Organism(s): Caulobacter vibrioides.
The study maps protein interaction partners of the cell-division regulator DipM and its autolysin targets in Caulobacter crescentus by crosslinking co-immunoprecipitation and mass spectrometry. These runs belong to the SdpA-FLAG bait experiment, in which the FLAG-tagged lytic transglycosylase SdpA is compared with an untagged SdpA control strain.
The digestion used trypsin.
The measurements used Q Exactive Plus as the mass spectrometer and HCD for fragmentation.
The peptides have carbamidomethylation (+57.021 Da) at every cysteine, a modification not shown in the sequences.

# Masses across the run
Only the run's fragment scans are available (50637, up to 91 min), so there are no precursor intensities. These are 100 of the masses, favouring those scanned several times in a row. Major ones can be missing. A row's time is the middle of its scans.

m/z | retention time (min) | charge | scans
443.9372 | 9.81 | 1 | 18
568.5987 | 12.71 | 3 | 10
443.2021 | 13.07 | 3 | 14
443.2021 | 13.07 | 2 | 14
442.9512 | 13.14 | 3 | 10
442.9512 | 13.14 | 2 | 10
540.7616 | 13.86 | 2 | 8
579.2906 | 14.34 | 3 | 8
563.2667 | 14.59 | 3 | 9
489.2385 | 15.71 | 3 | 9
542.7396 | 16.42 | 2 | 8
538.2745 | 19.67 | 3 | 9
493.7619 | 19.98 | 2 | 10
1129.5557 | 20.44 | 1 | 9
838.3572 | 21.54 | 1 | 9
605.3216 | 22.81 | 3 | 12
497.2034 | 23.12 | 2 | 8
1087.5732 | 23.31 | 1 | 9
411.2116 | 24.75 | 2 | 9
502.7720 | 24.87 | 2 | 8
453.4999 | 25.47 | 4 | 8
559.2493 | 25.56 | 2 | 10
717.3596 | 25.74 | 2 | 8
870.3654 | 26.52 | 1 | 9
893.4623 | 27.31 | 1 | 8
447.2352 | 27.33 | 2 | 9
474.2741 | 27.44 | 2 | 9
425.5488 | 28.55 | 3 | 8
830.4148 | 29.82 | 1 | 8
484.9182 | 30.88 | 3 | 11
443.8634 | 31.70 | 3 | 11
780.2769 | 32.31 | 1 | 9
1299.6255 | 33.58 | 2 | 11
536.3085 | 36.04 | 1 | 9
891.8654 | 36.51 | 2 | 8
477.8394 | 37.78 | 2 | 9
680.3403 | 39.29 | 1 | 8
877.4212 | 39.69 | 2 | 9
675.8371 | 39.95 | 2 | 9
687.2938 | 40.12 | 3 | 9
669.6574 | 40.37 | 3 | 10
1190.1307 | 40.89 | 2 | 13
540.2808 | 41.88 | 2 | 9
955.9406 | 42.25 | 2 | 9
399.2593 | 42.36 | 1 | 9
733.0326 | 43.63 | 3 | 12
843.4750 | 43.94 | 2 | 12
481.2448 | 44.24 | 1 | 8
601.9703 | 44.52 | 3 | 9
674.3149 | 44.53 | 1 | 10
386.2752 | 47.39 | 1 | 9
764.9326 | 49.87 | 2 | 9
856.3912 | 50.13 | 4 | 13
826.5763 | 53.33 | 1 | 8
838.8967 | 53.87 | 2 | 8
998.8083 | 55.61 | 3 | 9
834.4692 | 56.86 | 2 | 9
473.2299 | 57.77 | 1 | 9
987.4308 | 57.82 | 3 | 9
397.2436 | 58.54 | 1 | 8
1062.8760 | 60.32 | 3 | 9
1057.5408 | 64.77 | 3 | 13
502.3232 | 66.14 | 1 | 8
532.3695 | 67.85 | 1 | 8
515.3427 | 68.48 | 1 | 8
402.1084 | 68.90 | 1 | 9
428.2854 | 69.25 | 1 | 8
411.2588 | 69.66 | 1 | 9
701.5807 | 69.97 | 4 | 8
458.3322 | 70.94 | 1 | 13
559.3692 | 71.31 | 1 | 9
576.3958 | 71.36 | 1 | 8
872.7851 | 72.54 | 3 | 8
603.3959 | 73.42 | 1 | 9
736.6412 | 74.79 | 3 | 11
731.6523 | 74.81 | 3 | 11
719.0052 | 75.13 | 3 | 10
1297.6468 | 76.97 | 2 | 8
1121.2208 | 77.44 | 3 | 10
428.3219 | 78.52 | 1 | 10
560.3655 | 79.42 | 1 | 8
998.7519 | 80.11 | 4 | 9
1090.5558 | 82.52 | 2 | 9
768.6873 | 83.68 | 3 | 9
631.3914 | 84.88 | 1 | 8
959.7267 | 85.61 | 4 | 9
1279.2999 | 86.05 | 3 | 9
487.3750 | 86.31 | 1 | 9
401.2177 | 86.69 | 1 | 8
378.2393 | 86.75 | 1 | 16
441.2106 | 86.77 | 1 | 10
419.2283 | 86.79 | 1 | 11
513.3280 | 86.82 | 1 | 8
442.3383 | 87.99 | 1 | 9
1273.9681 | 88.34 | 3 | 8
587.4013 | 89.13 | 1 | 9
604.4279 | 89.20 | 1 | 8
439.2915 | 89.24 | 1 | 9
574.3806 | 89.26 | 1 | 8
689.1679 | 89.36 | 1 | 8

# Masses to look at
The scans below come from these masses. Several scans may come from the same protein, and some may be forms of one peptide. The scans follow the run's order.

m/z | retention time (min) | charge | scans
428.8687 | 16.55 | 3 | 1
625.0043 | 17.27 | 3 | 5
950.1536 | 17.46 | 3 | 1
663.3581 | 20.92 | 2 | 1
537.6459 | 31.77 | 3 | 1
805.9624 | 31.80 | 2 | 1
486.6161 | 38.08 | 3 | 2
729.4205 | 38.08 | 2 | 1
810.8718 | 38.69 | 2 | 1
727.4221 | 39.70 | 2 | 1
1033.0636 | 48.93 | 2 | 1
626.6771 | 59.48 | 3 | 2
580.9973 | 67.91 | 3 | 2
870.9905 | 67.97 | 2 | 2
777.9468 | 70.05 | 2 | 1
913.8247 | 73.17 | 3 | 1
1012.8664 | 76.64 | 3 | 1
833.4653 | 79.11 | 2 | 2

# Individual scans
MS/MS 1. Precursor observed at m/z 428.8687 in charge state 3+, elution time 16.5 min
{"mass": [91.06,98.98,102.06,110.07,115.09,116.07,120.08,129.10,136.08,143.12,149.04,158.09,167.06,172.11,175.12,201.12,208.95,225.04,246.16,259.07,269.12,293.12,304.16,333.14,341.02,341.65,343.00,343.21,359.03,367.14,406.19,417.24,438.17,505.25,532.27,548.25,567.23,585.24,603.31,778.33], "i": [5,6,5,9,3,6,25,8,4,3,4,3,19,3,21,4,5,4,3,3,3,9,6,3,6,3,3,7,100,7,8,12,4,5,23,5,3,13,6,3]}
Peptide candidates:
#1 FAHNDPADLER 99%
Source protein: Putative 8-amino-7-oxononanoate synthase (bioF, B8GVE2)
Identified fragments: imm. E (102.06), imm. H (110.07), imm. F (120.08), y1-17 (158.09), y1 (175.12), b5(2+) (293.12), y2 (304.16), b6-17(2+) (333.14), b6(2+) (341.65), internal-HND (367.14), y3 (417.24), internal-AHND (438.17), y4 (532.27), b5-18 (567.23), b5 (585.24), y5 (603.31)

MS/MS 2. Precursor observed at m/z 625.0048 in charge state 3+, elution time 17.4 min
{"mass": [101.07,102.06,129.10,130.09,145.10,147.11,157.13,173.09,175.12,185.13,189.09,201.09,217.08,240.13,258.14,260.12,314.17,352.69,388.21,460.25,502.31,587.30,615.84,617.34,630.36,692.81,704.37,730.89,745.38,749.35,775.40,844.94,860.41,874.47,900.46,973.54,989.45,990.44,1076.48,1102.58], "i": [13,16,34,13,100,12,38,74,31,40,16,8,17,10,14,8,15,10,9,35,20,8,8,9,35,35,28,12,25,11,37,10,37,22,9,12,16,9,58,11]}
Peptide candidates:
#1 LAEVTEKEVVASDAQKR 99%
Source protein: Membrane fusion protein (MFP) family protein (rsaE, A0A0H3C6E1)
Identified fragments: imm. Q (101.07), imm. E (102.06), a2 (157.13), y1 (175.12), b2 (185.13), internal-VAS-18 (240.13), internal-VAS (258.14), b3 (314.17), y6(2+) (352.69), y7(2+) (388.21), y4 (502.31), y11(2+) (615.84), y5 (617.34), y6 (704.37), y13(2+) (730.89), y7 (775.40), y15(2+) (844.94), y8 (874.47), b8 (900.46), y9 (973.54), y10 (1102.58)

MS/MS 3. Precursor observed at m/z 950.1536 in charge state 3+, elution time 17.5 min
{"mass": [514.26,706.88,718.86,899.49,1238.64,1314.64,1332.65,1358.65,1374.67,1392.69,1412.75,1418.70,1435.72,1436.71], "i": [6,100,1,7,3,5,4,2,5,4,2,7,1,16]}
Peptide candidates:
#1 AALSRIADGSHPHVKM(+15.99)GSGDHVIFSSR 60%
#2 anything else 40%
Source protein: Metal-dependent hydrolase (CCNA_02012, A0A0H3C8R5), if the peptide is right
Identified fragments: b14(2+) (706.88), y13(2+) (718.86), b14 (1412.75), y13-18 (1418.70), y13 (1436.71)

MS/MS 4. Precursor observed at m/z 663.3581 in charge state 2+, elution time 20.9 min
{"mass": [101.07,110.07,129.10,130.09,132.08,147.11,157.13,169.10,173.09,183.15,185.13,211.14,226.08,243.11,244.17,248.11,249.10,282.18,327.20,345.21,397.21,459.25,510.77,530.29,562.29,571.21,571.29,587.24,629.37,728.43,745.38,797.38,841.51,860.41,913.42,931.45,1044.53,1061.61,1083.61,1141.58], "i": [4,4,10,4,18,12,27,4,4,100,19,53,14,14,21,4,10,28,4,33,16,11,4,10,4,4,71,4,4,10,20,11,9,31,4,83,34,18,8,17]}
Peptide candidates:
#1 IAPLADSQANPTK 99%
Source protein: Putative NAD(P)H nitroreductase (CCNA_02736, A0A0H3CCZ5)
Identified fragments: imm. Q (101.07), y1-18 (129.10), y1-17 (130.09), y1 (147.11), a2 (157.13), internal-AP (169.10), internal-PL-28 (183.15), b2 (185.13), internal-PL (211.14), b3 (282.18), y3-18 (327.20), y3 (345.21), internal-PLAD (397.21), y4 (459.25), y5 (530.29), y11-18(2+) (562.29), y11(2+) (571.29), y7 (745.38), y8 (860.41), y9 (931.45), y10 (1044.53), y11 (1141.58)

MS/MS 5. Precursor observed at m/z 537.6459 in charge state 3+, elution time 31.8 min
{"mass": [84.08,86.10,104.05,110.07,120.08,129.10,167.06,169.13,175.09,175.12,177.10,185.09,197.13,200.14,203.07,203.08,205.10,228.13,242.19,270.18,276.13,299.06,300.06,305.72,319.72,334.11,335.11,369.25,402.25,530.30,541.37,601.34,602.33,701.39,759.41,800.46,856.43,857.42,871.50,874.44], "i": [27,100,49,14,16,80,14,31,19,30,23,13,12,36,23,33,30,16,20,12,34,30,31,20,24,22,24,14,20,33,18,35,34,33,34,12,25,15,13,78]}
Peptide candidates:
#1 IKIVSPVN(+0.98)GTAQNLR 99%
Source protein: Membrane fusion protein (MFP) family protein (rsaE, A0A0H3C6E1)
Identified fragments: imm. K-17 (84.08), imm. L/I (86.10), b3-18(2+) (169.13), y1 (175.12), internal-SP (185.09), internal-PV (197.13), internal-NL-28 (200.14), internal-NL (228.13), b2 (242.19), b6(2+) (319.72), b7(2+) (369.25), y3 (402.25), y4 (530.30), b5 (541.37), y5 (601.34), y7 (759.41), y8-18 (856.43), y8-17 (857.42), y8 (874.44)

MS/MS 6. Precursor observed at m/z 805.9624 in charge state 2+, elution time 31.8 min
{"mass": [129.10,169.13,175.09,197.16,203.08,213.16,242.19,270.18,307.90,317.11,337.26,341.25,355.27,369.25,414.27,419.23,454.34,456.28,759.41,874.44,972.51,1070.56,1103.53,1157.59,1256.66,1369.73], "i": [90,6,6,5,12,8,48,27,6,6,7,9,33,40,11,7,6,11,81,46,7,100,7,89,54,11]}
The same neutral mass as scan 5, in a different charge state and at about the same time. The peaks in common include scan 5's b2, b7(2+), y7 and y8.
Peptide candidates:
#1 IKIVSPVN(+0.98)GTAQNLR 90%
Source protein: Membrane fusion protein (MFP) family protein (rsaE, A0A0H3C6E1)
Identified fragments: internal-IV (213.16), b2 (242.19), b3-18 (337.26), internal-KIV (341.25), b3 (355.27), b7(2+) (369.25), b4 (454.34), y7 (759.41), y8 (874.44), y10 (1070.56), y11 (1157.59), y12 (1256.66), y13 (1369.73)

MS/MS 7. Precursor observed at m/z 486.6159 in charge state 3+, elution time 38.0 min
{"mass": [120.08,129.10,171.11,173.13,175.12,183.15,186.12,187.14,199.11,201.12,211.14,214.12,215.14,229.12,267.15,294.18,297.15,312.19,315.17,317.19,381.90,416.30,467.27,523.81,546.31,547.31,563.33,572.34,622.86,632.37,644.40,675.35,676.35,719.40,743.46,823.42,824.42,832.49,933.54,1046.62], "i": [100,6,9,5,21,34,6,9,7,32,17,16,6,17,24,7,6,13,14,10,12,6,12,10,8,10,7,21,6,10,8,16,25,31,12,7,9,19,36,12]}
Peptide candidates:
#1 TPVARTRVAYPAR 90%
Source protein: TonB-dependent receptor (CC_0028, Q9AC38)
Identified fragments: a2 (171.11), y1 (175.12), b2 (199.11), y8(2+) (467.27), y7 (832.49), y8 (933.54)

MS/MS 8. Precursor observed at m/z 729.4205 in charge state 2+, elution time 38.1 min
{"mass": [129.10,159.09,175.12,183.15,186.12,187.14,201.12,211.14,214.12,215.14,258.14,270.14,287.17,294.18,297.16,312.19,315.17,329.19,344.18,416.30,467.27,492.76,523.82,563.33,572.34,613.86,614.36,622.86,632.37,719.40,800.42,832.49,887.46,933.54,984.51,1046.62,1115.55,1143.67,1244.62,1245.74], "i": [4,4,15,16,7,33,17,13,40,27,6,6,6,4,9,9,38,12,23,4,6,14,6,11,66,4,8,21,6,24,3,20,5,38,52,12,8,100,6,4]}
Same neutral mass as scan 7, in a different charge state and at about the same time. The peaks in common include scan 7's y1, y7, y8 and y8(2+).
Peptide candidates:
#1 TPVARTRVAYPAR 90%
Source protein: TonB-dependent receptor (CC_0028, Q9AC38)
Identified fragments: y1 (175.12), y8(2+) (467.27), y7 (832.49), y8 (933.54)

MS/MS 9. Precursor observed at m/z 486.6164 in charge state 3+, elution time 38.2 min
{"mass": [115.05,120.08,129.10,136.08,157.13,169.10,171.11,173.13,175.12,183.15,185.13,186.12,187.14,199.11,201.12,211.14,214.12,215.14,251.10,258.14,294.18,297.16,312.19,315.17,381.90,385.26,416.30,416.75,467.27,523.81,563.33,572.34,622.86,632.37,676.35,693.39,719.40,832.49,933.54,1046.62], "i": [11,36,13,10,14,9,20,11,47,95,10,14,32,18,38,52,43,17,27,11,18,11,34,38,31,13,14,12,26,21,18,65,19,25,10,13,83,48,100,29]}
Same neutral mass as scan 8, at another charge and at about the same time. Recurring here: scan 8's y1, y7, y8 and y8(2+).
Peptide candidates:
#1 TPVARTRVAYPAR 90%
Source protein: TonB-dependent receptor (CC_0028, Q9AC38)
Identified fragments: imm. Y (136.08), a2 (171.11), y1 (175.12), b2 (199.11), y7(2+) (416.75), y8(2+) (467.27), y7 (832.49), y8 (933.54)

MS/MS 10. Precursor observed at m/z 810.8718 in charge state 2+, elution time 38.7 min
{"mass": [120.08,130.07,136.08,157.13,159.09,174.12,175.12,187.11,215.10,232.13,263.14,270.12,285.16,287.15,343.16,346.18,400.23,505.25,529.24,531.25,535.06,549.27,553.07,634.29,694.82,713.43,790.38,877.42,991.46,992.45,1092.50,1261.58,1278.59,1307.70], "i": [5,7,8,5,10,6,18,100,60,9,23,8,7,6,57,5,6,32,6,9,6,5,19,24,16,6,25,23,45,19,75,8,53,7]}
Peptide candidates:
#1 DVQWTNSGVEGSWR 99%
Source protein: Leucine--tRNA ligase (leuS, B8GW27)
Identified fragments: imm. W (159.09), y1 (175.12), a2 (187.11), b2 (215.10), b3 (343.16), y4 (505.25), b4 (529.24), y5 (634.29), y12-18(2+) (694.82), y7 (790.38), y8 (877.42), y9 (991.46), y10 (1092.50), y11 (1278.59)

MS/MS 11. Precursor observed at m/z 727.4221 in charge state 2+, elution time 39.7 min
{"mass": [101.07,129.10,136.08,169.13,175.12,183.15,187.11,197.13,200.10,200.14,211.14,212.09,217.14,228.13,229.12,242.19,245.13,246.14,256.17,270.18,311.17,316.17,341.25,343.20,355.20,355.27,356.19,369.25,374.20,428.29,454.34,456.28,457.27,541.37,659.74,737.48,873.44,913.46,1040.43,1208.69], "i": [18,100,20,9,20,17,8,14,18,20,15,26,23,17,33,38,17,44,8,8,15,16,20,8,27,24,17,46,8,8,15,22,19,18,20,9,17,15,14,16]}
Relative to scan 6, the neutral mass is about 157.08 Da lighter. The peaks in common include that scan's b2, b3, b4 and b7(2+). Moved by the same mass: that scan's y10 to 913.46 (y9 here).
Peptide candidates:
#1 IKIVSPVNGTAQNL 99%
Source protein: Membrane fusion protein (MFP) family protein (rsaE, A0A0H3C6E1)
Identified fragments: imm. Q (101.07), y2-18 (228.13), y2-17 (229.12), b2 (242.19), y2 (246.14), internal-PVN (311.17), internal-KIV (341.25), b3 (355.27), y3-18 (356.19), b7(2+) (369.25), y3 (374.20), b4 (454.34), b5 (541.37), b7 (737.48), y9 (913.46), b12 (1208.69)

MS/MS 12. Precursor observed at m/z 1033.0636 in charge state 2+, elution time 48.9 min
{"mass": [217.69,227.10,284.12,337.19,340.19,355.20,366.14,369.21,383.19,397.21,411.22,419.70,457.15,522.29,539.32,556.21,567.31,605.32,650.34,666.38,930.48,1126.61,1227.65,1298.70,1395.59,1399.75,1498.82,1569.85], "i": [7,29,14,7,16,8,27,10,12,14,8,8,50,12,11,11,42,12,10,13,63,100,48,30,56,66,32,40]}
Peptide candidates:
#1 VGPEIAVTATPVPLDTTNAAK 90%
Source protein: Conserved hypothetical membrane protein (CCNA_00707, A0A0H3C6E7)
Identified fragments: internal-PE (227.10), internal-GPE (284.12), internal-PEI (340.19), a4 (355.20), internal-ATPV (369.21), b4 (383.19), internal-GPEI (397.21), internal-PEIA (411.22), internal-PVPLD (522.29), a6 (539.32), b6 (567.31), y6 (605.32), b7 (666.38), y9 (930.48), y11 (1126.61), y12 (1227.65), y13 (1298.70), y14 (1399.75), y15 (1498.82), y16 (1569.85)

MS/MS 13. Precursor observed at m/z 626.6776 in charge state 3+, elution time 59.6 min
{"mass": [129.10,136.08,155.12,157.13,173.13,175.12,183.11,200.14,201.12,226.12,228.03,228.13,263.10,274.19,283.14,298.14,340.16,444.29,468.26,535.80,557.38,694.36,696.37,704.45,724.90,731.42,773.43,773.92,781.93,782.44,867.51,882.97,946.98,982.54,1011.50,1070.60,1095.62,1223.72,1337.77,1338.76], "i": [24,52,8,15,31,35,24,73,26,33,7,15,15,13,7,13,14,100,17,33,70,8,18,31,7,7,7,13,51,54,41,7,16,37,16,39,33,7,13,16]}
Peptide candidates:
#1 ISDPQNKLDYFLGIVR 99%
Source protein: Membrane fusion protein (MFP) family protein (rsaE, A0A0H3C6E1)
Identified fragments: imm. Y (136.08), a2 (173.13), y1 (175.12), b2-18 (183.11), b2 (201.12), internal-PQ (226.12), y2 (274.19), b3-18 (298.14), internal-PQN (340.16), y4 (444.29), internal-PQNK (468.26), y5 (557.38), internal-PQNKLD (696.37), y6 (704.45), y12-17(2+) (724.90), y13-17(2+) (773.43), y13(2+) (781.93), y13(2+) 13C (782.44), y7 (867.51), y15(2+) (882.97), y8 (982.54), b9 (1011.50), y9 (1095.62), y10 (1223.72), y11 (1337.77), y11 13C (1338.76)

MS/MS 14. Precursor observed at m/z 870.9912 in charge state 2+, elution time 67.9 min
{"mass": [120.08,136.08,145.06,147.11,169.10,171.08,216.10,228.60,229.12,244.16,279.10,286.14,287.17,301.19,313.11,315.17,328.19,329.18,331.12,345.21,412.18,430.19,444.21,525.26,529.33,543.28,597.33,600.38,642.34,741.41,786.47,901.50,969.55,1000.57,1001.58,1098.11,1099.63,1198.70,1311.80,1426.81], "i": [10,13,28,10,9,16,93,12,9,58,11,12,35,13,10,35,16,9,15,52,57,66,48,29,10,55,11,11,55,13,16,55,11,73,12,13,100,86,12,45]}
Peptide candidates:
#1 SGAVDIVVVDSVAALTPK 99%
Source protein: Protein RecA (recA, B8H3I7)
Identified fragments: b2 (145.06), y1 (147.11), b3 (216.10), internal-DI (229.12), y2 (244.16), internal-AVD (286.14), a4 (287.17), b4 (315.17), y3-17 (328.19), internal-SVAA (329.18), y3 (345.21), b5-18 (412.18), b5 (430.19), b6-18 (525.26), y5 (529.33), b6 (543.28), y6 (600.38), b7 (642.34), b8 (741.41), y8 (786.47), y9 (901.50), y10 (1000.57), y11 (1099.63), y12 (1198.70), y13 (1311.80), y14 (1426.81)

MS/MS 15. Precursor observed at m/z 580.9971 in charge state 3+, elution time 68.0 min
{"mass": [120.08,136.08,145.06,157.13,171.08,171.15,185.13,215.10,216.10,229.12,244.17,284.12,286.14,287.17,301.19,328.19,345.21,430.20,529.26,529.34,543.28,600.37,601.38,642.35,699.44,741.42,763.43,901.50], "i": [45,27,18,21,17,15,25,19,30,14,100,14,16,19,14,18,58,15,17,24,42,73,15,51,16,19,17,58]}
The same neutral mass as scan 14, in a different charge state and at about the same time. Recurring here: that scan's b6, b7, b8, y2, y3, y5, y6 and y9.
Peptide candidates:
#1 SGAVDIVVVDSVAALTPK 99%
Source protein: Protein RecA (recA, B8H3I7)
Identified fragments: b2 (145.06), internal-AL-28 (157.13), internal-AL (185.13), internal-VD (215.10), b3 (216.10), internal-DI (229.12), y2 (244.17), internal-AVD (286.14), y3-17 (328.19), y3 (345.21), b5 (430.20), y5 (529.34), b6 (543.28), y6 (600.37), b7 (642.35), y7 (699.44), b8 (741.42), y15(2+) (763.43), y9 (901.50)

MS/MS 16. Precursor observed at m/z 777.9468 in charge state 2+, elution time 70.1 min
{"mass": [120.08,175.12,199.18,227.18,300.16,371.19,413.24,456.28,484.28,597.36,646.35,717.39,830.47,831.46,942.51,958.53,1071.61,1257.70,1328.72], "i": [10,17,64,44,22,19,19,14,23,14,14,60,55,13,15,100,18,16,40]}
Peptide candidates:
#1 LLADAIQIASEALAR 99%
Source protein: DNA mismatch repair protein MutS (mutS, Q9AC54)
Identified fragments: y1 (175.12), a2 (199.18), b2 (227.18), internal-LAD (300.16), internal-LADA (371.19), b4 (413.24), a5 (456.28), b5 (484.28), b6 (597.36), y6 (646.35), y7 (717.39), y8 (830.47), y9 (958.53), y10 (1071.61), y13 (1328.72)

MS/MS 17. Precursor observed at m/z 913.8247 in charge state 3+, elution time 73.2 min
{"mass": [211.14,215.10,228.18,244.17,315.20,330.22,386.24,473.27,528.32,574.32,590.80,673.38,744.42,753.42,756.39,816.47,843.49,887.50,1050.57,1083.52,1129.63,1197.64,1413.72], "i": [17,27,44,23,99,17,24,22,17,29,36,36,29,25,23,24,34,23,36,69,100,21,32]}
Peptide candidates:
#1 DQSPAKLDDLPLFAVSQAVAVTSAPAK 90%
Source protein: DNA mismatch repair protein MutS (mutS, Q9AC54)
Identified fragments: internal-LP (211.14), y3 (315.20), y4 (386.24), y5 (473.27), internal-PLFAV (528.32), y6 (574.32), b11(2+) (590.80), y7 (673.38), y8 (744.42), b14(2+) (756.39), y9 (843.49), b10 (1083.52), y12 (1129.63)

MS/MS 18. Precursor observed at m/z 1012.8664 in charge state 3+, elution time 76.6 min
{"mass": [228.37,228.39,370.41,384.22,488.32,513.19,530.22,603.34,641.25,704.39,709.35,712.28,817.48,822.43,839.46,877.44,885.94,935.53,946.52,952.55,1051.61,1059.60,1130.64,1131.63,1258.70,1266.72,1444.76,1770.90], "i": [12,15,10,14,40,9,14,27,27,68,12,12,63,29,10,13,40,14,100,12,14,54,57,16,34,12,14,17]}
Peptide candidates:
#1 LGVNLDNLLVSQPDNGEQALEITDTLVR 99%
Source protein: Protein RecA (recA, B8H3I7)
Identified fragments: b4 (384.22), y4 (488.32), internal-PDNGE (513.19), y5 (603.34), y6 (704.39), b7-17 (709.35), y7 (817.48), b8-17 (822.43), b8 (839.46), y16-17(2+) (877.44), y16(2+) (885.94), b9-17 (935.53), y8 (946.52), b9 (952.55), b10 (1051.61), y9 (1059.60), y10 (1130.64), y11 (1258.70), y13 (1444.76), y16 (1770.90)

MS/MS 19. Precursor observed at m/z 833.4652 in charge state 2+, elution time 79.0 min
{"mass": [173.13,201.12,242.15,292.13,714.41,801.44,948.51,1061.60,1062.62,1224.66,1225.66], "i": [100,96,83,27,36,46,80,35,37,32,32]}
Peptide candidates:
#1 TVLQYLFSPLRDTL 90%
Source protein: Membrane fusion protein (MFP) family protein (rsaE, A0A0H3C6E1)
Identified fragments: a2 (173.13), b2 (201.12), internal-LQ (242.15), internal-QY (292.13), y6 (714.41), y7 (801.44), y8 (948.51), y9 (1061.60), y10 (1224.66), y10 13C (1225.66)

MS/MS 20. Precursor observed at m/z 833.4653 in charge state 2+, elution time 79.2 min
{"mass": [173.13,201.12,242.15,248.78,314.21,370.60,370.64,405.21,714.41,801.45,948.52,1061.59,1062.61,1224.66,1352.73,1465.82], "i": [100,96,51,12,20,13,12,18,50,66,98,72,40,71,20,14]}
The same precursor as scan 19 and at about the same time. Recurring here: scan 19's b2, y6, y7, y8, y9 and y10.
Peptide candidates:
#1 TVLQYLFSPLRDTL 99%
Source protein: Membrane fusion protein (MFP) family protein (rsaE, A0A0H3C6E1)
Identified fragments: a2 (173.13), b2 (201.12), internal-LQ (242.15), b3 (314.21), internal-LQY (405.21), y6 (714.41), y7 (801.45), y8 (948.52), y9 (1061.59), y10 (1224.66), y11 (1352.73), y12 (1465.82)

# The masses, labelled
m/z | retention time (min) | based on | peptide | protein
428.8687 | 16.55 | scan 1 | FAHNDPADLER | bioF
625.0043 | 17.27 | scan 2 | LAEVTEKEVVASDAQKR | rsaE
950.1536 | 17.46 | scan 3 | AALSRIADGSHPHVKM(+15.99)GSGDHVIFSSR (uncertain) | Metal-dependent hydrolase (A0A0H3C8R5), if the peptide is right
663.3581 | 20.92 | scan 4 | IAPLADSQANPTK | Putative NAD(P)H nitroreductase (A0A0H3CCZ5)
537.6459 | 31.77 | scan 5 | IKIVSPVN(+0.98)GTAQNLR | rsaE
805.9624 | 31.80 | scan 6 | IKIVSPVN(+0.98)GTAQNLR | rsaE
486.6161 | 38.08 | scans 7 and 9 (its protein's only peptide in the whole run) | TPVARTRVAYPAR | TonB-dependent receptor (Q9AC38) (rests on one peptide)
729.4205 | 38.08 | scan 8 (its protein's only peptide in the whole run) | TPVARTRVAYPAR | TonB-dependent receptor (Q9AC38) (rests on one peptide)
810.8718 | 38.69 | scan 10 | DVQWTNSGVEGSWR | leuS
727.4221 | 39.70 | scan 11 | IKIVSPVNGTAQNL | rsaE
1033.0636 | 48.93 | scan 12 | VGPEIAVTATPVPLDTTNAAK | Conserved hypothetical membrane protein (A0A0H3C6E7)
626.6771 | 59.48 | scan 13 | ISDPQNKLDYFLGIVR | rsaE
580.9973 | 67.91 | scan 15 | SGAVDIVVVDSVAALTPK | recA
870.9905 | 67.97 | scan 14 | SGAVDIVVVDSVAALTPK | recA
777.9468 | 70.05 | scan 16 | LLADAIQIASEALAR | mutS
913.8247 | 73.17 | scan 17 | DQSPAKLDDLPLFAVSQAVAVTSAPAK | mutS
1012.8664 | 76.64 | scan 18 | LGVNLDNLLVSQPDNGEQALEITDTLVR | recA
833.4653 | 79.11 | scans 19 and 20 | TVLQYLFSPLRDTL | rsaE

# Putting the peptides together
- Scans 2, 5, 6, 11, 13, 19 and 20: 5 peptides of Membrane fusion protein (MFP) family protein (rsaE, A0A0H3C6E1). These scans cover residues 269-300, 371-386 and 416-429 of its 436 residues.
- Scans 14, 15 and 18: 2 peptides of Protein RecA (recA, B8H3I7). These scans cover residues 118-163 of its 356 residues.
- Scans 16 and 17: 2 peptides of DNA mismatch repair protein MutS (mutS, Q9AC54). These scans cover residues 571-585 and 841-867 of its 903 residues.